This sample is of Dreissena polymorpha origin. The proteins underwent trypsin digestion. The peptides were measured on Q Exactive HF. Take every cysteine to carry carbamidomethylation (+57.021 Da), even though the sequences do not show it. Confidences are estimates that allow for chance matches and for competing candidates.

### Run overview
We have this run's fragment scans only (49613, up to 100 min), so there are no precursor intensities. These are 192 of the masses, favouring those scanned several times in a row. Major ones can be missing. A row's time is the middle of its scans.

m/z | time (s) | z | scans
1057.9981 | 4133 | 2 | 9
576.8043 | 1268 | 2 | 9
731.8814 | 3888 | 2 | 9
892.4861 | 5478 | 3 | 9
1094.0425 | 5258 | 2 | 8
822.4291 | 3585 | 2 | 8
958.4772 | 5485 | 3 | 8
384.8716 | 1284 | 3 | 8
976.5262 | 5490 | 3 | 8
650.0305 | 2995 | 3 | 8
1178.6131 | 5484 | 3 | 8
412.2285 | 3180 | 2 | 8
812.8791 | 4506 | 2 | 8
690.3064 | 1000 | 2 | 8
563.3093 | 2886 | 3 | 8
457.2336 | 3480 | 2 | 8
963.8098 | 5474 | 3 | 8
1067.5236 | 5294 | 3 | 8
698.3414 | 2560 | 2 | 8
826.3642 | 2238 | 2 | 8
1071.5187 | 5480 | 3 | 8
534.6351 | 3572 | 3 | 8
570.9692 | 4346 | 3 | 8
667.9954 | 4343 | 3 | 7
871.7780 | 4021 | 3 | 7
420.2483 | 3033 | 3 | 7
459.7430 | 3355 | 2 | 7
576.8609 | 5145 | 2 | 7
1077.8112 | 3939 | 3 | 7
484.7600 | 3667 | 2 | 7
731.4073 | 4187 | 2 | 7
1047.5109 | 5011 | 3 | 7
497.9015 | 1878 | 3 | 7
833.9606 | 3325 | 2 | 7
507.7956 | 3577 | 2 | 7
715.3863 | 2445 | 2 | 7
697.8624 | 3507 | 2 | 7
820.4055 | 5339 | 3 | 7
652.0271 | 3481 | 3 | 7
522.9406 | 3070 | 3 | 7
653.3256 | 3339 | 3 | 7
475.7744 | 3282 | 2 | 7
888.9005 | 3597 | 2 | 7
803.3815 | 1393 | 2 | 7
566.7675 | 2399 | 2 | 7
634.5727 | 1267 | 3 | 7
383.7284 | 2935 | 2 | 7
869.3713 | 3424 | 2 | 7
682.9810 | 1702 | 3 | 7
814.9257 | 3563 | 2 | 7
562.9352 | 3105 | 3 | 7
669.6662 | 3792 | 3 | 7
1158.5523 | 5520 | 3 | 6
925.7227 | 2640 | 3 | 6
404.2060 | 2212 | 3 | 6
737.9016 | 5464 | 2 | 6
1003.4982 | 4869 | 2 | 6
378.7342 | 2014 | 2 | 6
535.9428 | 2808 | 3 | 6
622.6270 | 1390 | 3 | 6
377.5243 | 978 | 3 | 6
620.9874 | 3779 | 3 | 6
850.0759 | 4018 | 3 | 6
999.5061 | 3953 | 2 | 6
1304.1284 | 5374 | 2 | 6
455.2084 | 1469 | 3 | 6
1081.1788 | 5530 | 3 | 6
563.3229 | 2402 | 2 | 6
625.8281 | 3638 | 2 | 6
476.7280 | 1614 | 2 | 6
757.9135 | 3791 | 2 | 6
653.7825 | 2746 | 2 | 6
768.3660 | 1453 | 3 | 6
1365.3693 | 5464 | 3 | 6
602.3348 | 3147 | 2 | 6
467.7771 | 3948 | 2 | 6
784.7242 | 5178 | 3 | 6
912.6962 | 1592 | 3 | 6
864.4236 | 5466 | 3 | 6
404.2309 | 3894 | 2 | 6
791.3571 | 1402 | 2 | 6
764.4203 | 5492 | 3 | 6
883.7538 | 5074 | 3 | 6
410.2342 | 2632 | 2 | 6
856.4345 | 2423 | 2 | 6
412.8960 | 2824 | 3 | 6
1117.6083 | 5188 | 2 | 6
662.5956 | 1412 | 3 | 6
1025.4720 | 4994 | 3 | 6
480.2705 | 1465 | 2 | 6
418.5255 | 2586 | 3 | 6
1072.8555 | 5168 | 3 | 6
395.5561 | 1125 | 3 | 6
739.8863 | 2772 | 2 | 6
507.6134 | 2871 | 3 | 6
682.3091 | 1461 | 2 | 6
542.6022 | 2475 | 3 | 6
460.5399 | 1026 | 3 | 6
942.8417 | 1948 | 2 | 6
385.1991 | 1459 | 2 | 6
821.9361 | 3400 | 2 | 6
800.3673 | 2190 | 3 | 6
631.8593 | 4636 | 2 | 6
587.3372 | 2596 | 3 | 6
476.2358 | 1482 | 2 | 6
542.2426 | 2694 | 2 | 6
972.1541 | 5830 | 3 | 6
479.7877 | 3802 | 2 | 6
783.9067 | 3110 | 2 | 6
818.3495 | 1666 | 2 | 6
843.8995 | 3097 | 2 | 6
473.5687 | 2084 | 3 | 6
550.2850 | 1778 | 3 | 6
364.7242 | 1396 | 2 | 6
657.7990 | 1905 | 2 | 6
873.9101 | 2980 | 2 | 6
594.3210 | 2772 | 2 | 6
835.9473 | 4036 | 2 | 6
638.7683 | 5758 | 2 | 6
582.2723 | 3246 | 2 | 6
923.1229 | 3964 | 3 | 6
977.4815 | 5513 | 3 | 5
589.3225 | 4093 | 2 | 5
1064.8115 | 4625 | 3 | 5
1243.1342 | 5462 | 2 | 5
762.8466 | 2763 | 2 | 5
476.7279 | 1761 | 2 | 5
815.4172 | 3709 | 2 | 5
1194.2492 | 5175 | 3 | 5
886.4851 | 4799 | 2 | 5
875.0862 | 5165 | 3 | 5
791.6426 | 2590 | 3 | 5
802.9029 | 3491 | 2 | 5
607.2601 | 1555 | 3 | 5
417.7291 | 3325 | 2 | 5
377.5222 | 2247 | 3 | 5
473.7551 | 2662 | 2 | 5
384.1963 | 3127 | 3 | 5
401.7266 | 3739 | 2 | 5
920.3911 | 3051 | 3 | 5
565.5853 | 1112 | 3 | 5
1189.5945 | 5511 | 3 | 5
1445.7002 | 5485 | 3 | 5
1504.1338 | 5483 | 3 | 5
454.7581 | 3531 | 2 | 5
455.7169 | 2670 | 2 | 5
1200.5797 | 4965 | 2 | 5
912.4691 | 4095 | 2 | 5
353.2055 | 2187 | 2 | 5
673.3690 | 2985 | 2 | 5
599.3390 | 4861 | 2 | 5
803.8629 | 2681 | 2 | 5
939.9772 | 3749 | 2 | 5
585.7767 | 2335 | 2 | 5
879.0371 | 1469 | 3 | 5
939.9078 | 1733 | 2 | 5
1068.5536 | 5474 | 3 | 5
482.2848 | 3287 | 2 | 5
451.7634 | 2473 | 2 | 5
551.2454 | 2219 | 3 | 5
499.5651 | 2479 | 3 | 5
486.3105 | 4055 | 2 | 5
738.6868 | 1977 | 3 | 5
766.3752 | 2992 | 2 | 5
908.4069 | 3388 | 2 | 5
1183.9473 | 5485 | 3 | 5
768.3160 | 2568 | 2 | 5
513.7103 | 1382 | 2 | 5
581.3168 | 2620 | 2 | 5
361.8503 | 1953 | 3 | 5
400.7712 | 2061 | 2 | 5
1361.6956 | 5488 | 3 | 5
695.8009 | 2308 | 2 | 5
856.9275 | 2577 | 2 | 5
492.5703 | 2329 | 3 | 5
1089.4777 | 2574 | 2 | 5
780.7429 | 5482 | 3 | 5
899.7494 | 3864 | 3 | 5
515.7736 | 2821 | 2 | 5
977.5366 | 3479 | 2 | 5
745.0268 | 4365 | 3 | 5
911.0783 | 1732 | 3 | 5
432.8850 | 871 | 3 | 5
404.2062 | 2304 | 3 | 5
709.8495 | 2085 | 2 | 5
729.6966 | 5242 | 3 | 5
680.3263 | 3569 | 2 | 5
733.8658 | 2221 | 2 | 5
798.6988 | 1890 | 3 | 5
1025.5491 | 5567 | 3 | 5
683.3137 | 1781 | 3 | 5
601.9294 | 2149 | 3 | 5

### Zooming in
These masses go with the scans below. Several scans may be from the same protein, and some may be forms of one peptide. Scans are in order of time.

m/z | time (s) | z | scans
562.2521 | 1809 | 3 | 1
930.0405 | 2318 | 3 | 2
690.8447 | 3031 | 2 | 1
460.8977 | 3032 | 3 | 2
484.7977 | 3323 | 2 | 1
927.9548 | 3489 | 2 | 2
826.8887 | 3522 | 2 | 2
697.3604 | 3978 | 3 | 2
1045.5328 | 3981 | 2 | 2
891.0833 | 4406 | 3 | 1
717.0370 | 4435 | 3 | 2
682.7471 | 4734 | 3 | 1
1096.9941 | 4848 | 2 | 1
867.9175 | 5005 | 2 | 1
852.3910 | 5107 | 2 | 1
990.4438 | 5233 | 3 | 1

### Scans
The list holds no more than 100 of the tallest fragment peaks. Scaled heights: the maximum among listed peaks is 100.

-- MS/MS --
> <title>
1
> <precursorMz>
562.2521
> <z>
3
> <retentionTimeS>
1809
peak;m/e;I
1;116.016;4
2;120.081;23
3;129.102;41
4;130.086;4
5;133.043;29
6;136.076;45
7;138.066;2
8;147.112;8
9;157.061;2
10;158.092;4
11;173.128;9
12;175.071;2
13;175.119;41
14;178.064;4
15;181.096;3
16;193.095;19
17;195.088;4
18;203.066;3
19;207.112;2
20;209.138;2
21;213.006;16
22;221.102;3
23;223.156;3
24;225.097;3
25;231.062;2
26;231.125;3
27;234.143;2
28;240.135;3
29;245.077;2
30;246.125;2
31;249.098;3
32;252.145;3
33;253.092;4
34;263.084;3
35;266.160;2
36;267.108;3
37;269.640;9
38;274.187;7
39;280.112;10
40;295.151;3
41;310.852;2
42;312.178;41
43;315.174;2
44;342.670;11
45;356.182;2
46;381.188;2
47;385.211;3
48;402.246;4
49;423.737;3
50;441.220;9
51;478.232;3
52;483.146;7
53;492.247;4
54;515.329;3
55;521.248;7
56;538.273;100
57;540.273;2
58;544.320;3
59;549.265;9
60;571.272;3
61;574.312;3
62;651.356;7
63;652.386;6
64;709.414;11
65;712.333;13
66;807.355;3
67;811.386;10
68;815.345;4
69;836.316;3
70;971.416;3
Fragment matches: 175.119 [y_1 +R], 312.178 [y_2 +H], 441.220 [y_3 +E], 538.273 [y_4 +P], 269.640 [y_4^2], 651.356 [y_5 +I], 811.386 [y_6 +C], 971.416 [y_7 +C], 478.232 [b_4], 549.265 [b_5 +A], 712.333 [b_6 +Y], 158.092 [y_1-NH3], 295.151 [y_2-NH3], 521.248 [y_4-NH3], 193.095 [a_2], 249.098 [internal EH-H2O], 267.108 [internal EH], 492.247 [internal YKEA], 133.043 [Imm-C(cam)], 136.076 [Imm-Y]
Putative peptide: GYKEAYCCIPEHR at M+2 [99%]
Protein: Chitin-binding type-2 domain-containing protein (DPMN_064731, A0A9D4CE42)

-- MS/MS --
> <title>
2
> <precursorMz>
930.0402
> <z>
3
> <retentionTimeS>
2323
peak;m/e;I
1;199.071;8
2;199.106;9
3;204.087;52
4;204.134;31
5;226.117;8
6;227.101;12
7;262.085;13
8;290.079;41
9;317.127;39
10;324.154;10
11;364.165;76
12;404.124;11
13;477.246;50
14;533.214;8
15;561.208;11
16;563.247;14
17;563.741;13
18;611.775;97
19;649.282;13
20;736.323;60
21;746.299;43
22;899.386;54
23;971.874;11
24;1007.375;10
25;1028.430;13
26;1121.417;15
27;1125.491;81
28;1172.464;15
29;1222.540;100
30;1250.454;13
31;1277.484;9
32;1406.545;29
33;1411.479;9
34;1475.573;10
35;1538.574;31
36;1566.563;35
Fragment matches: 204.134 [y_2 +GK], 364.165 [y_3 +C], 477.246 [y_4 +I], 736.323 [y_7 +SGD], 899.386 [y_8 +Y], 1028.430 [y_9 +E], 1125.491 [y_10 +P], 563.247 [y_10^2], 1222.540 [y_11 +P], 611.775 [y_11^2], 971.874 [y_16^2], 317.127 [b_3 +GVC], 1277.484 [b_11], 1406.545 [b_12 +E], 1566.563 [b_13 +C], 1538.574 [a_13], 199.106 [internal PE-CO], 227.101 [internal PE], 262.085 [internal CE-CO], 290.079 [internal CE], 324.154 [internal PPE], 404.124 [internal CEN], 561.208 [internal CRDE]
Putative peptide: GVCENSAQCRDECPPEYSGDICGK [99%]
Protein: Chitin-binding type-2 domain-containing protein (DPMN_064731, A0A9D4CE42)

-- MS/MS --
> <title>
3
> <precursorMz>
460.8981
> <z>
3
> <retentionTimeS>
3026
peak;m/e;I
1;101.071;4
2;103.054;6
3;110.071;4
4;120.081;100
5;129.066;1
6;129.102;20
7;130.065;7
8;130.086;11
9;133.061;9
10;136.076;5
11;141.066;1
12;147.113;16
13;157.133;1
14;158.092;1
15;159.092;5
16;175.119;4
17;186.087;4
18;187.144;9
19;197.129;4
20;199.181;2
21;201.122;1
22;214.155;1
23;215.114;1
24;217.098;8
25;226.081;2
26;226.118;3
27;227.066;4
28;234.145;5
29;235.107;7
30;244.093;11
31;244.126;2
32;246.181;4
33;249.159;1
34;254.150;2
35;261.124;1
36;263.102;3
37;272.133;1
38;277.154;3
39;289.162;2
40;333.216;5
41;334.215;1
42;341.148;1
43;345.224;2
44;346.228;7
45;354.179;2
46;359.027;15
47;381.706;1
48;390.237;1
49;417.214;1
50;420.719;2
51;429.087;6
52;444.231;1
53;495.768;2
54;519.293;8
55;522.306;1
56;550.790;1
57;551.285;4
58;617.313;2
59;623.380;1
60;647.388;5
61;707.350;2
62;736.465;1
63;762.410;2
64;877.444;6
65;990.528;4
Fragment matches: 147.113 [y_1 +K], 246.181 [y_2 +V], 333.216 [y_3 +S], 519.293 [y_4 +W], 647.388 [y_5 +K], 762.410 [y_6 +D], 381.706 [y_6^2], 877.444 [y_7 +D], 990.528 [y_8 +L], 495.768 [y_8^2], 617.313 [y_10^2 +DQ], 263.102 [b_2 +FD], 129.102 [y_1-H2O], 130.086 [y_1-NH3], 550.790 [y_9-H2O^2], 551.285 [y_9-NH3^2], 235.107 [a_2], 244.093 [internal DQ], 101.071 [Imm-Q], 120.081 [Imm-F], 159.092 [Imm-W]
Putative peptide: FDQLDDKWSVK [99%]
Protein: Chitin-binding type-2 domain-containing protein (DPMN_064731, A0A9D4CE42)

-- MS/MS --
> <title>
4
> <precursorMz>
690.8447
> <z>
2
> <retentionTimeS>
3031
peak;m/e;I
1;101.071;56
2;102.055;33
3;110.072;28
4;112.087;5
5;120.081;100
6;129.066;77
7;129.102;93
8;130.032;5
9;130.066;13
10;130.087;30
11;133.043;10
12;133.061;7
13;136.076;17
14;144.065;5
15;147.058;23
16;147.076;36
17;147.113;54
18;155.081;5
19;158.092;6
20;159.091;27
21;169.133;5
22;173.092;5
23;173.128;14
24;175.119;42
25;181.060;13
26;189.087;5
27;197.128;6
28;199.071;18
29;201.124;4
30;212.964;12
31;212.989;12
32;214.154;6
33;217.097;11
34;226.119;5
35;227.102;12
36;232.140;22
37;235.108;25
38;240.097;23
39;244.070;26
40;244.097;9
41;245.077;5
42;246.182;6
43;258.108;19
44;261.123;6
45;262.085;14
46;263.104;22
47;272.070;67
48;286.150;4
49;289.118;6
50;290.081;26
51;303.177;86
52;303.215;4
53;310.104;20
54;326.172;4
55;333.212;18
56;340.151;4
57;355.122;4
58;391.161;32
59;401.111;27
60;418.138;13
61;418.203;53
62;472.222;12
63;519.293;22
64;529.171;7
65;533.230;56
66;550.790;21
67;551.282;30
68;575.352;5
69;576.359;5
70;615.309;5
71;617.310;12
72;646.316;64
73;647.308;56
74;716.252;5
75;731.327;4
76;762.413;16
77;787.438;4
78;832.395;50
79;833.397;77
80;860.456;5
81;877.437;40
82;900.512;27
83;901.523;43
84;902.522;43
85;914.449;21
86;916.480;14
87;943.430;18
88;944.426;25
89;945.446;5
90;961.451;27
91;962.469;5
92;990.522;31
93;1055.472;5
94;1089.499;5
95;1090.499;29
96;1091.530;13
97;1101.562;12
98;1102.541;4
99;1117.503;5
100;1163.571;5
Same neutral mass as scan 3, at another charge and at about the same time. Recurring here: scan 3's y_1, y_2, y_3, y_4, y_6, y_7, y_8 and y_10^2.
Fragment matches: 147.113 [y_1 +K], 246.182 [y_2 +V], 333.212 [y_3 +S], 519.293 [y_4 +W], 762.413 [y_6 +DK], 877.437 [y_7 +D], 990.522 [y_8 +L], 617.310 [y_10^2 +DQ], 263.104 [b_2 +FD], 391.161 [b_3 +Q], 129.102 [y_1-H2O], 130.087 [y_1-NH3], 1101.562 [y_9-NH3], 550.790 [y_9-H2O^2], 551.282 [y_9-NH3^2], 1117.503 [b_9-H2O], 235.108 [a_2], 101.071 [Imm-Q], 120.081 [Imm-F], 159.091 [Imm-W]
Putative peptide: FDQLDDKWSVK [99%]
Protein: Chitin-binding type-2 domain-containing protein (DPMN_064731, A0A9D4CE42)
Looks chimeric with: ECEQWLDDAGR (2+, m/z 689.79): 175.119 [y_1], 232.140 [y_2], 290.081 [b_2], 303.177 [y_3], 418.203 [y_4], 533.230 [y_5], 646.316 [y_6], 832.395 [y_7], 1089.499 [y_9]

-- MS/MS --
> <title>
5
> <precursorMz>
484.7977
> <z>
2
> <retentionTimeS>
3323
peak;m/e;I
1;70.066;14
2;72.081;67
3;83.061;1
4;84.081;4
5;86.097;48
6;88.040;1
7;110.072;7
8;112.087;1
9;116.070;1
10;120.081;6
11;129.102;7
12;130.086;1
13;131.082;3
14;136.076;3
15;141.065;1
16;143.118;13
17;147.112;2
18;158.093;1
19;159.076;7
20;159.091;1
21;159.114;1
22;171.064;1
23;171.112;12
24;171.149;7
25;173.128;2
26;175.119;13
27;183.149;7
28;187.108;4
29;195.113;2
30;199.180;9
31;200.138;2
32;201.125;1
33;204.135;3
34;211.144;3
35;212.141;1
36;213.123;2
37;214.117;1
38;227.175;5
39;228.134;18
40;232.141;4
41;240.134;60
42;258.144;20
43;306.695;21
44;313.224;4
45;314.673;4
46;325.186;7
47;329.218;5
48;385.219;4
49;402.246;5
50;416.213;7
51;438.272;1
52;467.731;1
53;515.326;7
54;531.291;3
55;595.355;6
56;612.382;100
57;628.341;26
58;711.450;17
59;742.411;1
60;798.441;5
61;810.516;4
Fragment matches: 175.119 [y_1 +R], 402.246 [y_3 +NL], 515.326 [y_4 +I], 612.382 [y_5 +P], 306.695 [y_5^2], 711.450 [y_6 +V], 810.516 [y_7 +V], 159.076 [b_2 +AS], 258.144 [b_3 +V], 158.093 [y_1-NH3], 385.219 [y_3-NH3], 595.355 [y_5-NH3], 141.065 [b_2-H2O], 240.134 [b_3-H2O], 131.082 [a_2], 159.114 [internal SV-CO], 183.149 [internal PI-CO], 187.108 [internal SV], 200.138 [internal IN-CO], 211.144 [internal PI], 228.134 [internal IN], 325.186 [internal PIN], 438.272 [internal PINL], 70.066 [Imm-P], 72.081 [Imm-V], 86.097 [Imm-L/I], 112.087 [Imm-R-NH3]
Putative peptide: ASVVPINLR [99%]
Protein: Chitin-binding type-2 domain-containing protein (DPMN_064731, A0A9D4CE42)

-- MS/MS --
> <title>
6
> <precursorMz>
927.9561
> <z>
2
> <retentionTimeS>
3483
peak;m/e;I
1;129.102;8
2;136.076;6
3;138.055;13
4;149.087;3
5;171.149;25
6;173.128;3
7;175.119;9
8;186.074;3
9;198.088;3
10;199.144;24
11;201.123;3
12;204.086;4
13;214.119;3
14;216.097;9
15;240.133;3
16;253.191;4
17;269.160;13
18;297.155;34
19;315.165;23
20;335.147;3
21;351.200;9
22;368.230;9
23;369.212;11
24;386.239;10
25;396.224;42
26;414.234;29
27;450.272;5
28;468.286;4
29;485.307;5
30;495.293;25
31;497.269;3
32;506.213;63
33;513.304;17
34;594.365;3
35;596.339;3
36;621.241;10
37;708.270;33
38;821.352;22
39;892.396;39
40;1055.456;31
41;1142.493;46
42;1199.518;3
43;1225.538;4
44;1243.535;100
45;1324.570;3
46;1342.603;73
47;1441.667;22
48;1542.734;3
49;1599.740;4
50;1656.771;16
Fragment matches: 175.119 [y_1 +R], 335.147 [y_2 +C], 506.213 [y_4 +GN], 621.241 [y_5 +D], 708.270 [y_6 +S], 821.352 [y_7 +L], 892.396 [y_8 +A], 1055.456 [y_9 +Y], 1142.493 [y_10 +S], 1243.535 [y_11 +T], 1342.603 [y_12 +V], 1441.667 [y_13 +V], 1542.734 [y_14 +T], 1599.740 [y_15 +G], 1656.771 [y_16 +G], 199.144 [b_2 +VV], 414.234 [b_5 +GGT], 513.304 [b_6 +V], 1225.538 [y_11-H2O], 396.224 [b_5-H2O], 495.293 [b_6-H2O], 594.365 [b_7-H2O], 171.149 [a_2], 386.239 [a_5], 485.307 [a_6], 173.128 [internal TV-CO], 198.088 [internal GGT-H2O], 201.123 [internal TV], 214.119 [internal VGG], 216.097 [internal GGT], 315.165 [internal VGGT], 136.076 [Imm-Y]
Putative peptide: VVGGTVVTSYALSDGNCR [99%]
Protein: Chitin-binding type-2 domain-containing protein (DPMN_064731, A0A9D4CE42)

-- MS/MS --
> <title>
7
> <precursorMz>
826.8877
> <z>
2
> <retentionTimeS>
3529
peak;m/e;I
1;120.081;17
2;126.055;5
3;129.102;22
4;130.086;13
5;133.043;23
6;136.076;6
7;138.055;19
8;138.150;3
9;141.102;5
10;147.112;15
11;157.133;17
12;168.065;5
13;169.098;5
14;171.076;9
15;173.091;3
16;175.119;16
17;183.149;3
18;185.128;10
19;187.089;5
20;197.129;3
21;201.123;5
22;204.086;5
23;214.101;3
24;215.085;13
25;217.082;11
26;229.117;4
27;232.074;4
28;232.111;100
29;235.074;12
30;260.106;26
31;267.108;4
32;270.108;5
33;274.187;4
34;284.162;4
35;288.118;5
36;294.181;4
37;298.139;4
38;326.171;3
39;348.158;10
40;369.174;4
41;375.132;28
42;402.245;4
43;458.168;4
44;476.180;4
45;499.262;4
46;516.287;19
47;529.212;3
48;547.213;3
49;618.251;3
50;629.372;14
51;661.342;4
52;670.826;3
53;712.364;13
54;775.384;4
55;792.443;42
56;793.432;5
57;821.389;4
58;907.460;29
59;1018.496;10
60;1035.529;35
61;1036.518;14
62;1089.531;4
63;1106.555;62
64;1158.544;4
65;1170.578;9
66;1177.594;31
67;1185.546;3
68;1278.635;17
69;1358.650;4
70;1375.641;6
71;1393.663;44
Fragment matches: 175.119 [y_1 +R], 274.187 [y_2 +V], 402.245 [y_3 +Q], 516.287 [y_4 +N], 629.372 [y_5 +I], 907.460 [y_7 +DY], 1035.529 [y_8 +Q], 1106.555 [y_9 +A], 1177.594 [y_10 +A], 1278.635 [y_11 +T], 1393.663 [y_12 +D], 260.106 [b_2 +CV], 375.132 [b_3 +D], 476.180 [b_4 +T], 547.213 [b_5 +A], 618.251 [b_6 +A], 499.262 [y_4-NH3], 1018.496 [y_8-NH3], 1089.531 [y_9-NH3], 458.168 [b_4-H2O], 529.212 [b_5-H2O], 133.043 [a_1], 232.111 [a_2], 173.091 [internal TA], 217.082 [internal DT], 270.108 [internal DTA-H2O], 288.118 [internal DTA], 136.076 [Imm-Y]
Putative peptide: CVDTAAQDYINQVR [99%]
Protein: Chitin-binding type-2 domain-containing protein (DPMN_064731, A0A9D4CE42)

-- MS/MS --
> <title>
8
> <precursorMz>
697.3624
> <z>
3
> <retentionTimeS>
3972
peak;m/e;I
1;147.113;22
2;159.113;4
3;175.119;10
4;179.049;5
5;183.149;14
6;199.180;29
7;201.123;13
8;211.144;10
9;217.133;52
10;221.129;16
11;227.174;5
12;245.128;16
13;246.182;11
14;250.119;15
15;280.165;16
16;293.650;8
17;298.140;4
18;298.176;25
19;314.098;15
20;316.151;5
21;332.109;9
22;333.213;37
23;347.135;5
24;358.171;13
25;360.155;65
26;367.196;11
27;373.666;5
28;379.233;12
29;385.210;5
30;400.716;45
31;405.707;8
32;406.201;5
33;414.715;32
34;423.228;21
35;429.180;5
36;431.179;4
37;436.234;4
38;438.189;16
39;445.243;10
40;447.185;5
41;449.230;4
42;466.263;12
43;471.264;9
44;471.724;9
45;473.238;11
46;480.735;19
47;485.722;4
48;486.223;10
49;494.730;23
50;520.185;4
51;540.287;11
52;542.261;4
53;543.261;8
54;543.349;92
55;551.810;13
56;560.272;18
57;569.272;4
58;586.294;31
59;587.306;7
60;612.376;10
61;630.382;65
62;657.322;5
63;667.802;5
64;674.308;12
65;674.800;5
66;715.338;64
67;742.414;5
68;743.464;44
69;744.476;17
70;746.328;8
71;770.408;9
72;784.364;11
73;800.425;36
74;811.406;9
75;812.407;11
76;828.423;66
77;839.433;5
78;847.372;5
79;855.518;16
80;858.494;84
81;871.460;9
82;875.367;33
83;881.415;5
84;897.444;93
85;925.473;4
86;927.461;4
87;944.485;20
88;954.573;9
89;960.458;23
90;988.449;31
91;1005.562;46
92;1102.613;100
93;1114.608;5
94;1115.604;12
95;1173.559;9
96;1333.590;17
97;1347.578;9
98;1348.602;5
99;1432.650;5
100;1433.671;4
Fragment matches: 147.113 [y_1 +K], 246.182 [y_2 +V], 333.213 [y_3 +S], 543.349 [y_5 +PI], 630.382 [y_6 +S], 743.464 [y_7 +I], 858.494 [y_8 +D], 1005.562 [y_9 +F], 1102.613 [y_10 +P], 551.810 [y_10^2], 471.264 [b_4], 586.294 [b_5 +D], 293.650 [b_5^2], 715.338 [b_6 +E], 358.171 [b_6^2], 828.423 [b_7 +L], 414.715 [b_7^2], 988.449 [b_8 +C], 494.730 [b_8^2], 543.261 [b_9^2 +P], 674.308 [b_11^2 +FD], 612.376 [y_6-H2O], 569.272 [b_5-NH3], 405.707 [b_7-H2O^2], 406.201 [b_7-NH3^2], 485.722 [b_8-H2O^2], 800.425 [a_7], 960.458 [a_8], 183.149 [internal PI-CO], 201.123 [internal IS], 211.144 [internal PI], 217.133 [internal PF-CO], 245.128 [internal PF], 280.165 [internal ISP-H2O], 298.140 [internal DIS-H2O], 298.176 [internal ISP], 316.151 [internal DIS], 360.155 [internal PFD], 385.210 [internal SPIS], 473.238 [internal PFDI], 520.185 [internal CPFD], 560.272 [internal PFDIS], 657.322 [internal PFDISP]
Putative peptide: KARDDELCPFDISPISVK [90%]
Protein: Alpha-macroglobulin-like TED domain-containing protein (DPMN_022714, A0A9D4NPS0)

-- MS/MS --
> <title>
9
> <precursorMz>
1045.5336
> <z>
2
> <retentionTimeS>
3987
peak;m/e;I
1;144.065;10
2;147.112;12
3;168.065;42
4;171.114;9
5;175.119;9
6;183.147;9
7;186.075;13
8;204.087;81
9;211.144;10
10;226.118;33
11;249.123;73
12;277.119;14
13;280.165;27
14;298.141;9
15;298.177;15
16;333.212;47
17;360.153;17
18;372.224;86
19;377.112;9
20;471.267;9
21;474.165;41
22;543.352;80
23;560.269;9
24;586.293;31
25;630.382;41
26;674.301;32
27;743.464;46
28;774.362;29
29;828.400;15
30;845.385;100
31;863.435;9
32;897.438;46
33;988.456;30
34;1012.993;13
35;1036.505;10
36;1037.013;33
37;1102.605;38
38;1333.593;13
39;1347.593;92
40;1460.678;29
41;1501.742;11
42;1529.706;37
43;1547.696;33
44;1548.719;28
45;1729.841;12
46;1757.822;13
Same neutral mass as scan 8, in a different charge state and at about the same time. Shared peaks include that scan's b_8, b_11^2, y_1, y_3, y_5, y_6, y_7 and y_10.
Fragment matches: 147.112 [y_1 +K], 333.212 [y_3 +SV], 543.352 [y_5 +PI], 630.382 [y_6 +S], 743.464 [y_7 +I], 1102.605 [y_10 +PFD], 471.267 [b_4], 586.293 [b_5 +D], 988.456 [b_8 +ELC], 1347.593 [b_11 +PFD], 674.301 [b_11^2], 1460.678 [b_12 +I], 1547.696 [b_13 +S], 774.362 [b_13^2], 1529.706 [b_13-H2O], 1037.013 [p-NH3^2], 183.147 [internal PI-CO], 211.144 [internal PI], 280.165 [internal ISP-H2O], 298.177 [internal ISP], 360.153 [internal PFD], 560.269 [internal PFDIS]
Putative peptide: KARDDELCPFDISPISVK [90%]
Protein: Alpha-macroglobulin-like TED domain-containing protein (DPMN_022714, A0A9D4NPS0)

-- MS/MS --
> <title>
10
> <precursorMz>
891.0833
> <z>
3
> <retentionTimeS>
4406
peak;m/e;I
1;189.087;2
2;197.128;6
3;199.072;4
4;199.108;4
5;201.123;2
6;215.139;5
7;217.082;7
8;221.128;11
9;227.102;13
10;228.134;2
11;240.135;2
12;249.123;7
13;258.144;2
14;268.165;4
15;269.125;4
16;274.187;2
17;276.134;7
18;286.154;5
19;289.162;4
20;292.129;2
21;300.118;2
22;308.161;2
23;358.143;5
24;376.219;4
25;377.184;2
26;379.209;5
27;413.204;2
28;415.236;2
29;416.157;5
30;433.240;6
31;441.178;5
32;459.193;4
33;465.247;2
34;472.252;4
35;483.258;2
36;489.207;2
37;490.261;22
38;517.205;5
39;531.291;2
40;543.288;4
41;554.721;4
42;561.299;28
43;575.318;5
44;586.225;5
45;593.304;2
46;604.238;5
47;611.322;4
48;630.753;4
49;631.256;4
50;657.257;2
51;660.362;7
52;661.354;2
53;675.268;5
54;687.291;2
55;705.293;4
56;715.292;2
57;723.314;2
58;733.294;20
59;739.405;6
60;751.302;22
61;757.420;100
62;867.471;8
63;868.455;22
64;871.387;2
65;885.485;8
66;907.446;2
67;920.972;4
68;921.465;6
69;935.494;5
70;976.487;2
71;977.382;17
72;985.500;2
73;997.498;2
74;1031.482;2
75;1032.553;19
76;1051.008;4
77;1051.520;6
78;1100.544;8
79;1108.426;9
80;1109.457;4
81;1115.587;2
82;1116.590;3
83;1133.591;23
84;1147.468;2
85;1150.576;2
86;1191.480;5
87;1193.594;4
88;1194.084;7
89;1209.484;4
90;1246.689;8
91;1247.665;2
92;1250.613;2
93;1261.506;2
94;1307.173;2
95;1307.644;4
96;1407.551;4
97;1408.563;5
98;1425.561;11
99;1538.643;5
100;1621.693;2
Fragment matches: 376.219 [y_3 +TQK], 433.240 [y_4 +G], 490.261 [y_5 +G], 561.299 [y_6 +A], 660.362 [y_7 +V], 757.420 [y_8 +P], 379.209 [y_8^2], 885.485 [y_9 +Q], 1032.553 [y_10 +F], 1133.591 [y_11 +T], 1246.689 [y_12 +I], 416.157 [b_3 +YDH], 517.205 [b_4 +T], 604.238 [b_5 +S], 751.302 [b_6 +F], 489.207 [b_8^2 +PE], 1108.426 [b_9 +M], 554.721 [b_9^2], 1209.484 [b_10 +T], 1425.561 [b_12 +SE], 1538.643 [b_13 +I], 258.144 [y_2-NH3], 415.236 [y_4-H2O], 472.252 [y_5-H2O], 543.288 [y_6-H2O], 739.405 [y_8-H2O], 867.471 [y_9-H2O], 868.455 [y_9-NH3], 1115.587 [y_11-H2O], 586.225 [b_5-H2O], 733.294 [b_6-H2O], 1191.480 [b_10-H2O], 1407.551 [b_12-H2O], 1621.693 [b_14-H2O], 723.314 [a_6], 189.087 [internal TS], 197.128 [internal PV], 199.072 [internal SE-H2O], 199.108 [internal PE-CO], 215.139 [internal IT], 217.082 [internal SE], 221.128 [internal TF-CO], 227.102 [internal PE], 228.134 [internal VAG], 249.123 [internal TF], 268.165 [internal PVA], 276.134 [internal FQ], 358.143 [internal PEM], 377.184 [internal TFQ], 459.193 [internal PEMT], 483.258 [internal PVAGGT], 675.268 [internal PEMTSE], 1408.563 [b_12-H2O+i]
Putative peptide: YDHTSFPEMTSEITFQPVAGGTQK [99%]
Protein: Chitin-binding type-2 domain-containing protein (DPMN_064731, A0A9D4CE42)

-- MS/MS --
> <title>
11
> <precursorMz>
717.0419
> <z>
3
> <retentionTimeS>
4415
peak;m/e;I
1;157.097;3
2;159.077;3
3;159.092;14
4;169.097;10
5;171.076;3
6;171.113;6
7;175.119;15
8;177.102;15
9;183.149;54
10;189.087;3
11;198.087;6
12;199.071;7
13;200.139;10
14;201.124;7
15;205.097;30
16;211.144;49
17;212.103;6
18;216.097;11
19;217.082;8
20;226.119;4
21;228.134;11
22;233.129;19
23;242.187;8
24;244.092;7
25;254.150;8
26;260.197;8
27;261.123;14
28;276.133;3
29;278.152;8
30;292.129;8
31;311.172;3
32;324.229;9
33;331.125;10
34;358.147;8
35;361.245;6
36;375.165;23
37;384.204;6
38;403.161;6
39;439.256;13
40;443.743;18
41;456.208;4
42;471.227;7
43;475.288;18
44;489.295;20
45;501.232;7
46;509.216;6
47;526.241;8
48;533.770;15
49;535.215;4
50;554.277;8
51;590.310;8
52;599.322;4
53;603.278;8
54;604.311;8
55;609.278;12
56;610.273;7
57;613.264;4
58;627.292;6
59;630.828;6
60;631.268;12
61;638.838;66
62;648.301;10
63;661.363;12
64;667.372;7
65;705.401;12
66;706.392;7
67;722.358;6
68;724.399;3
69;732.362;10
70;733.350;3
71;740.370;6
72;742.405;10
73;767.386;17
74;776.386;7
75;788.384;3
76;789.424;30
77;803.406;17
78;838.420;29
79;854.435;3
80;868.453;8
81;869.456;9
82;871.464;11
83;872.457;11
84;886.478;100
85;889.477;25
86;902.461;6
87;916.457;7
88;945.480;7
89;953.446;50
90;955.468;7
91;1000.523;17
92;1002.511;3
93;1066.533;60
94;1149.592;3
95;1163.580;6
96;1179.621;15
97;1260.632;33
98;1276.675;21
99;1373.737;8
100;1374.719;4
Fragment matches: 260.197 [y_2 +LK], 361.245 [y_3 +T], 475.288 [y_4 +N], 661.363 [y_5 +W], 789.424 [y_7 +AG], 886.478 [y_8 +P], 443.743 [y_8^2], 1000.523 [y_9 +N], 1163.580 [y_10 +Y], 1260.632 [y_11 +P], 630.828 [y_11^2], 1373.737 [y_12 +L], 205.097 [b_2 +FG], 292.129 [b_3 +S], 535.215 [b_5 +EN], 648.301 [b_6 +I], 776.386 [b_7 +K], 889.477 [b_8 +L], 1149.592 [b_10 +PY], 242.187 [y_2-H2O], 869.456 [y_8-NH3], 742.405 [y_13-H2O^2], 403.161 [b_4-H2O], 631.268 [b_6-NH3], 871.464 [b_8-H2O], 872.457 [b_8-NH3], 177.102 [a_2], 226.119 [internal PAG], 331.125 [internal SEN], 375.165 [internal PYN], 526.241 [internal PAGWN], 627.292 [internal PAGWNT], 159.092 [Imm-W]
Putative peptide: FGSENIKLPYNPAGWNTLK [99%]
Protein: Chitin-binding type-2 domain-containing protein (DPMN_064731, A0A9D4CE42)

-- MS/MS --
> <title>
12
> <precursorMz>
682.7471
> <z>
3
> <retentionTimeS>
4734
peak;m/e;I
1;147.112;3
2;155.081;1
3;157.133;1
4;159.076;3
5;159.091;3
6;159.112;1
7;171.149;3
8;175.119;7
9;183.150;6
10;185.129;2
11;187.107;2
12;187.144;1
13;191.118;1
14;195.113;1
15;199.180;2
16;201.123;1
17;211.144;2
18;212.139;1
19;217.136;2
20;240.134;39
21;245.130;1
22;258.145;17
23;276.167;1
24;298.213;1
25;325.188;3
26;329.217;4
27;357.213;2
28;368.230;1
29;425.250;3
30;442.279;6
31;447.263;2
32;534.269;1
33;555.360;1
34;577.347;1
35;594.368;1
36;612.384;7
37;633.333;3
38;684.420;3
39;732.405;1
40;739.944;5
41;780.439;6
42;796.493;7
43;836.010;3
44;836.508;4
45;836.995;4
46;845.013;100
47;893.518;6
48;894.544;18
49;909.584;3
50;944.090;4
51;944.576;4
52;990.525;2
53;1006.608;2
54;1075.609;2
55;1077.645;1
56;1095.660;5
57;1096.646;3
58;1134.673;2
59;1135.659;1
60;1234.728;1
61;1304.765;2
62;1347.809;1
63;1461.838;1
Fragment matches: 175.119 [y_1 +R], 442.279 [y_4 +GPL], 555.360 [y_5 +L], 612.384 [y_6 +G], 909.584 [y_9 +IIA], 1095.660 [y_11 +GE], 739.944 [y_14^2 +NLR], 845.013 [y_16^2 +PI], 894.544 [y_17^2 +V], 944.090 [y_18^2 +V], 159.076 [b_2 +AS], 258.145 [b_3 +V], 357.213 [b_4 +V], 368.230 [y_3-NH3], 425.250 [y_4-NH3], 1077.645 [y_11-H2O], 1234.728 [y_12-NH3], 1347.809 [y_13-NH3], 1461.838 [y_14-NH3], 836.010 [y_16-H2O^2], 836.508 [y_16-NH3^2], 240.134 [b_3-H2O], 329.217 [a_4], 155.081 [internal GP], 157.133 [internal IA-CO], 159.112 [internal SV-CO], 183.150 [internal PI-CO], 185.129 [internal IA], 187.107 [internal SV], 211.144 [internal PI], 298.213 [internal IIA], 325.188 [internal PIN], 594.368 [internal PINLR]
Putative peptide: ASVVPINLRGEIIAGLGPLR at M+1 [99%]
Protein: Chitin-binding type-2 domain-containing protein (DPMN_064731, A0A9D4CE42)

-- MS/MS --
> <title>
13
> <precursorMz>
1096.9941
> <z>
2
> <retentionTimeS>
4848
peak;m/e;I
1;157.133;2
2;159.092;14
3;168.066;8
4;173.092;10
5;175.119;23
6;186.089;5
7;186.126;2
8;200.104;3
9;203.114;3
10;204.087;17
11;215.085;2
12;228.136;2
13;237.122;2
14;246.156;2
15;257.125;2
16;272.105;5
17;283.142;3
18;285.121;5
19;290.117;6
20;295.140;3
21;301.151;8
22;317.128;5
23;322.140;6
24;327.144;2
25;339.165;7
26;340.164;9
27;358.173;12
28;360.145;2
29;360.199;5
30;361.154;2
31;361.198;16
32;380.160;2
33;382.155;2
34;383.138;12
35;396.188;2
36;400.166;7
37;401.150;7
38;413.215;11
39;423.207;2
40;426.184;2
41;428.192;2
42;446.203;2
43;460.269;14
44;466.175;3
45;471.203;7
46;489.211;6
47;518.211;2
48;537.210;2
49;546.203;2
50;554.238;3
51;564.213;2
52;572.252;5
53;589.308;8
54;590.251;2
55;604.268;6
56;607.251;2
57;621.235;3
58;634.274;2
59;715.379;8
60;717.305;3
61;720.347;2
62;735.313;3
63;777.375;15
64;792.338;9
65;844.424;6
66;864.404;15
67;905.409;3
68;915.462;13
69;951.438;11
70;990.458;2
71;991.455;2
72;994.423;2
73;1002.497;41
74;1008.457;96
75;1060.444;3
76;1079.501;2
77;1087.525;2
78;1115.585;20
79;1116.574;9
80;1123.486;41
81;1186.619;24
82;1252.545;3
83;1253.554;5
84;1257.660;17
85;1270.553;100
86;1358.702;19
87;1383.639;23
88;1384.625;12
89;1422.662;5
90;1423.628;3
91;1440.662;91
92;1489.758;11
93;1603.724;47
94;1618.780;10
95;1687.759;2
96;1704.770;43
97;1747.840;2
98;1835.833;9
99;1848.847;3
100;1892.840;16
Fragment matches: 175.119 [y_1 +R], 361.198 [y_2 +W], 460.269 [y_3 +V], 589.308 [y_4 +E], 720.347 [y_5 +M], 777.375 [y_6 +G], 864.404 [y_7 +S], 951.438 [y_8 +S], 1008.457 [y_9 +G], 1123.486 [y_10 +D], 1270.553 [y_11 +F], 1383.639 [y_12 +I], 1440.662 [y_13 +G], 1603.724 [y_14 +Y], 1704.770 [y_15 +T], 1892.840 [y_17 +GM], 173.092 [b_2 +TA], 301.151 [b_3 +Q], 358.173 [b_4 +G], 489.211 [b_5 +M], 1252.545 [y_11-H2O], 1422.662 [y_13-H2O], 1423.628 [y_13-NH3], 1687.759 [y_15-NH3], 283.142 [b_3-H2O], 340.164 [b_4-H2O], 471.203 [b_5-H2O], 572.252 [b_6-H2O], 735.313 [b_7-H2O], 792.338 [b_8-H2O], 186.089 [internal QG], 200.104 [internal AQ], 257.125 [internal AQG], 272.105 [internal GMT-H2O], 290.117 [internal GMT], 317.128 [internal QGM], 322.140 [internal TYG], 159.092 [Imm-W]
Putative peptide: TAQGMTYGIFDGSSGMEVWR [99%]
Protein: Chitin-binding type-2 domain-containing protein (DPMN_064731, A0A9D4CE42)

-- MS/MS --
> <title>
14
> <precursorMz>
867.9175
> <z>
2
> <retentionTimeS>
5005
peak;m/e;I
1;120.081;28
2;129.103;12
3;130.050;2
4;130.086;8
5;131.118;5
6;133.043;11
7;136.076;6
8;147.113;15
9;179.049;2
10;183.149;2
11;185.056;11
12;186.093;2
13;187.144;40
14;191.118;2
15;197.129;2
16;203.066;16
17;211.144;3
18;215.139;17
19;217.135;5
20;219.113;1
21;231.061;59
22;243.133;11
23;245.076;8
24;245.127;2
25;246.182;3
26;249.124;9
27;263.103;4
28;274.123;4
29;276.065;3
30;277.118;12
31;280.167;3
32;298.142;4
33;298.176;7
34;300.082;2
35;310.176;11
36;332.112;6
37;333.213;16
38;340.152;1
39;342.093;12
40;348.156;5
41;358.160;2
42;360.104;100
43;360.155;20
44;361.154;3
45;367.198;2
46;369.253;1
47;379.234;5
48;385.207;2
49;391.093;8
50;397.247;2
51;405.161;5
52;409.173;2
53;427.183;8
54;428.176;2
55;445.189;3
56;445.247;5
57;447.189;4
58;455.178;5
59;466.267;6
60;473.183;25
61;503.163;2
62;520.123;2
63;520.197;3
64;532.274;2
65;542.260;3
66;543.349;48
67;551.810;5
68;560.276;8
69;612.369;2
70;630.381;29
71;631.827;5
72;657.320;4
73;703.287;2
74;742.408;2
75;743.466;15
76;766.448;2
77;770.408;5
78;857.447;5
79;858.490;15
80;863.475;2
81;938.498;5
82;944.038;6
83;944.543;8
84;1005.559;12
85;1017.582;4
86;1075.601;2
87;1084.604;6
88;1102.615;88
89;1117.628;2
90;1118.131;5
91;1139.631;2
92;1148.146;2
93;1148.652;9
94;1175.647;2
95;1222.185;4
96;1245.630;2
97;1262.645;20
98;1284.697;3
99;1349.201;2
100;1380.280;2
Compared with scan 9, the neutral mass is about 355.23 Da lighter. The peaks in common include that scan's y_1, y_3, y_5, y_6, y_7 and y_10. Shifted by that mass: that scan's b_5 to 231.061 (b_2 here).
Fragment matches: 147.113 [y_1 +K], 246.182 [y_2 +V], 333.213 [y_3 +S], 543.349 [y_5 +PI], 630.381 [y_6 +S], 743.466 [y_7 +I], 858.490 [y_8 +D], 1005.559 [y_9 +F], 1102.615 [y_10 +P], 551.810 [y_10^2], 1262.645 [y_11 +C], 631.827 [y_11^2], 231.061 [b_2 +DD], 360.104 [b_3 +E], 473.183 [b_4 +L], 129.103 [y_1-H2O], 130.086 [y_1-NH3], 612.369 [y_6-H2O], 1084.604 [y_10-H2O], 342.093 [b_3-H2O], 455.178 [b_4-H2O], 203.066 [a_2], 332.112 [a_3], 445.189 [a_4], 183.149 [internal PI-CO], 211.144 [internal PI], 215.139 [internal EL-CO], 217.135 [internal PF-CO], 243.133 [internal EL], 245.076 [internal DE], 245.127 [internal PF], 263.103 [internal FD], 274.123 [internal LC], 280.167 [internal ISP-H2O], 298.176 [internal ISP], 340.152 [internal DEL-H2O], 358.160 [internal DEL], 360.155 [internal PFD], 385.207 [internal SPIS], 397.247 [internal PISV], 405.161 [internal CPF], 560.276 [internal PFDIS], 657.320 [internal PFDISP], 120.081 [Imm-F], 133.043 [Imm-C(cam)]
Putative peptide: DDELCPFDISPISVK [99%]
Protein: Alpha-macroglobulin-like TED domain-containing protein (DPMN_022714, A0A9D4NPS0)

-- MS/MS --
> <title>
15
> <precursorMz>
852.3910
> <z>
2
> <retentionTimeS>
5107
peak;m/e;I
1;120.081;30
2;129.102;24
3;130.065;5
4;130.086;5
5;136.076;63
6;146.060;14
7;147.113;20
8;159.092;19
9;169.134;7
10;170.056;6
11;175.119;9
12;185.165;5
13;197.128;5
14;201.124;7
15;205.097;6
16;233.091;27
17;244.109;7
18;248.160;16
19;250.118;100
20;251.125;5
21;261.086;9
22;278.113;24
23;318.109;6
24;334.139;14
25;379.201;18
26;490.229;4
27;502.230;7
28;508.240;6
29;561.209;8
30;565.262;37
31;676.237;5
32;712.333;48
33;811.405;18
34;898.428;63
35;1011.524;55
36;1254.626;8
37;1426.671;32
Fragment matches: 147.113 [y_1 +K], 248.160 [y_2 +T], 379.201 [y_3 +M], 508.240 [y_4 +E], 565.262 [y_5 +G], 712.333 [y_6 +F], 811.405 [y_7 +V], 898.428 [y_8 +S], 1011.524 [y_9 +I], 1254.626 [y_11 +GW], 1426.671 [y_13 +GD], 278.113 [b_2 +NY], 129.102 [y_1-H2O], 130.086 [y_1-NH3], 490.229 [y_4-H2O], 261.086 [b_2-NH3], 318.109 [b_3-NH3], 676.237 [b_6-NH3], 250.118 [a_2], 201.124 [internal IS], 205.097 [internal FG], 244.109 [internal GW], 334.139 [internal FGE], 120.081 [Imm-F], 136.076 [Imm-Y], 159.092 [Imm-W]
Putative peptide: NYGDGWISVFGEMTK [99%]
Protein: Chitin-binding type-2 domain-containing protein (DPMN_064731, A0A9D4CE42)

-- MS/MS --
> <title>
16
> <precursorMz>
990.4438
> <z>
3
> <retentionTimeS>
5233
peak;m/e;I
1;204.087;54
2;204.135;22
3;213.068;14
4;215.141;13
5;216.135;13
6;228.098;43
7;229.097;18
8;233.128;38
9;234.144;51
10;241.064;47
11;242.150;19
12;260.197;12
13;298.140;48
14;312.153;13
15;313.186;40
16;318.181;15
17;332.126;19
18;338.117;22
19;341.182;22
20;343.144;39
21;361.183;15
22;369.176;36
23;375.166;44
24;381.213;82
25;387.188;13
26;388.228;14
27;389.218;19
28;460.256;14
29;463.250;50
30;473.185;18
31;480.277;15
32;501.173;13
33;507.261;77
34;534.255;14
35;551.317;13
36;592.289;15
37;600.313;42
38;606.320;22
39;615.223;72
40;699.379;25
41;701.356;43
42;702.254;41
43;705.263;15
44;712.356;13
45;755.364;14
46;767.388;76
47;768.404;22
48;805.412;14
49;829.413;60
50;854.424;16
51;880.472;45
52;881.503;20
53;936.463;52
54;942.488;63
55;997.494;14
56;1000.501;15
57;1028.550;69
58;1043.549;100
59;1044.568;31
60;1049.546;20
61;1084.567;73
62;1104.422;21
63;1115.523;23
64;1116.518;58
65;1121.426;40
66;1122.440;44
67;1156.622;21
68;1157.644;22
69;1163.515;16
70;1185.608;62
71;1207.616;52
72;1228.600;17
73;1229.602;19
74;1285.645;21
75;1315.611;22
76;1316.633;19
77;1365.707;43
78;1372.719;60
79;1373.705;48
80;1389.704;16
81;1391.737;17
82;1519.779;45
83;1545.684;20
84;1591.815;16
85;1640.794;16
Fragment matches: 234.144 [y_2 +SK], 381.213 [y_3 +F], 480.277 [y_4 +V], 551.317 [y_5 +A], 767.388 [y_7 +SE], 880.472 [y_8 +I], 1084.567 [y_10 +GF], 1185.608 [y_11 +T], 1389.704 [y_13 +GF], 705.263 [b_6], 1121.426 [b_10], 216.135 [y_2-H2O], 463.250 [y_4-NH3], 318.181 [internal GFI], 343.144 [internal NPM], 387.188 [internal SEAV], 501.173 [internal PCQD]
Putative peptide: FGPCQDQSSNPMNNGFTGFISEAVFSK at M+3 [70%]; FGPCQDQSSNPMNN(+0.98)GFTGFISEAVFSK at M+2 [15%]; something else [15%]
Deamidation and a 13C precursor both add about 1 Da.
Protein: Chitin-binding type-2 domain-containing protein (DPMN_064731, A0A9D4CE42)

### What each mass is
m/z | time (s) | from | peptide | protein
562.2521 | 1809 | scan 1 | GYKEAYCCIPEHR at M+2 | Chitin-binding type-2 domain-containing protein (A0A9D4CE42)
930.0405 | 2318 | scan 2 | GVCENSAQCRDECPPEYSGDICGK | Chitin-binding type-2 domain-containing protein (A0A9D4CE42)
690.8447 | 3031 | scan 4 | FDQLDDKWSVK | Chitin-binding type-2 domain-containing protein (A0A9D4CE42)
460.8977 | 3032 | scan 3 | FDQLDDKWSVK | Chitin-binding type-2 domain-containing protein (A0A9D4CE42)
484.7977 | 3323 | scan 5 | ASVVPINLR | Chitin-binding type-2 domain-containing protein (A0A9D4CE42)
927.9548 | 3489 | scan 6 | VVGGTVVTSYALSDGNCR | Chitin-binding type-2 domain-containing protein (A0A9D4CE42)
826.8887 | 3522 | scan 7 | CVDTAAQDYINQVR | Chitin-binding type-2 domain-containing protein (A0A9D4CE42)
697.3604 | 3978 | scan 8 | KARDDELCPFDISPISVK | Alpha-macroglobulin-like TED domain-containing protein (A0A9D4NPS0)
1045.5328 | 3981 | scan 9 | KARDDELCPFDISPISVK | Alpha-macroglobulin-like TED domain-containing protein (A0A9D4NPS0)
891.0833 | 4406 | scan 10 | YDHTSFPEMTSEITFQPVAGGTQK | Chitin-binding type-2 domain-containing protein (A0A9D4CE42)
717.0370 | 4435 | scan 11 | FGSENIKLPYNPAGWNTLK | Chitin-binding type-2 domain-containing protein (A0A9D4CE42)
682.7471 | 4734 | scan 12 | ASVVPINLRGEIIAGLGPLR at M+1 | Chitin-binding type-2 domain-containing protein (A0A9D4CE42)
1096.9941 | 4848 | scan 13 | TAQGMTYGIFDGSSGMEVWR | Chitin-binding type-2 domain-containing protein (A0A9D4CE42)
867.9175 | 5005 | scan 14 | DDELCPFDISPISVK | Alpha-macroglobulin-like TED domain-containing protein (A0A9D4NPS0)
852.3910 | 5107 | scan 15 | NYGDGWISVFGEMTK | Chitin-binding type-2 domain-containing protein (A0A9D4CE42)
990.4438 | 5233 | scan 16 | FGPCQDQSSNPMNNGFTGFISEAVFSK at M+3 (uncertain) | Chitin-binding type-2 domain-containing protein (A0A9D4CE42)

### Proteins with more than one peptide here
- Scans 1, 2, 3, 4, 5, 6, 7, 10, 11, 12, 13, 15 and 16: 12 peptides of Chitin-binding type-2 domain-containing protein (DPMN_064731, A0A9D4CE42). These scans cover residues 1439-1480, 1489-1501, 1585-1610, 1613-1656, 1693-1711 and 1732-1792 of its 1800 residues.
- Scans 8, 9 and 14: 2 peptides of Alpha-macroglobulin-like TED domain-containing protein (DPMN_022714, A0A9D4NPS0). These scans cover residues 141-158 of its 177 residues.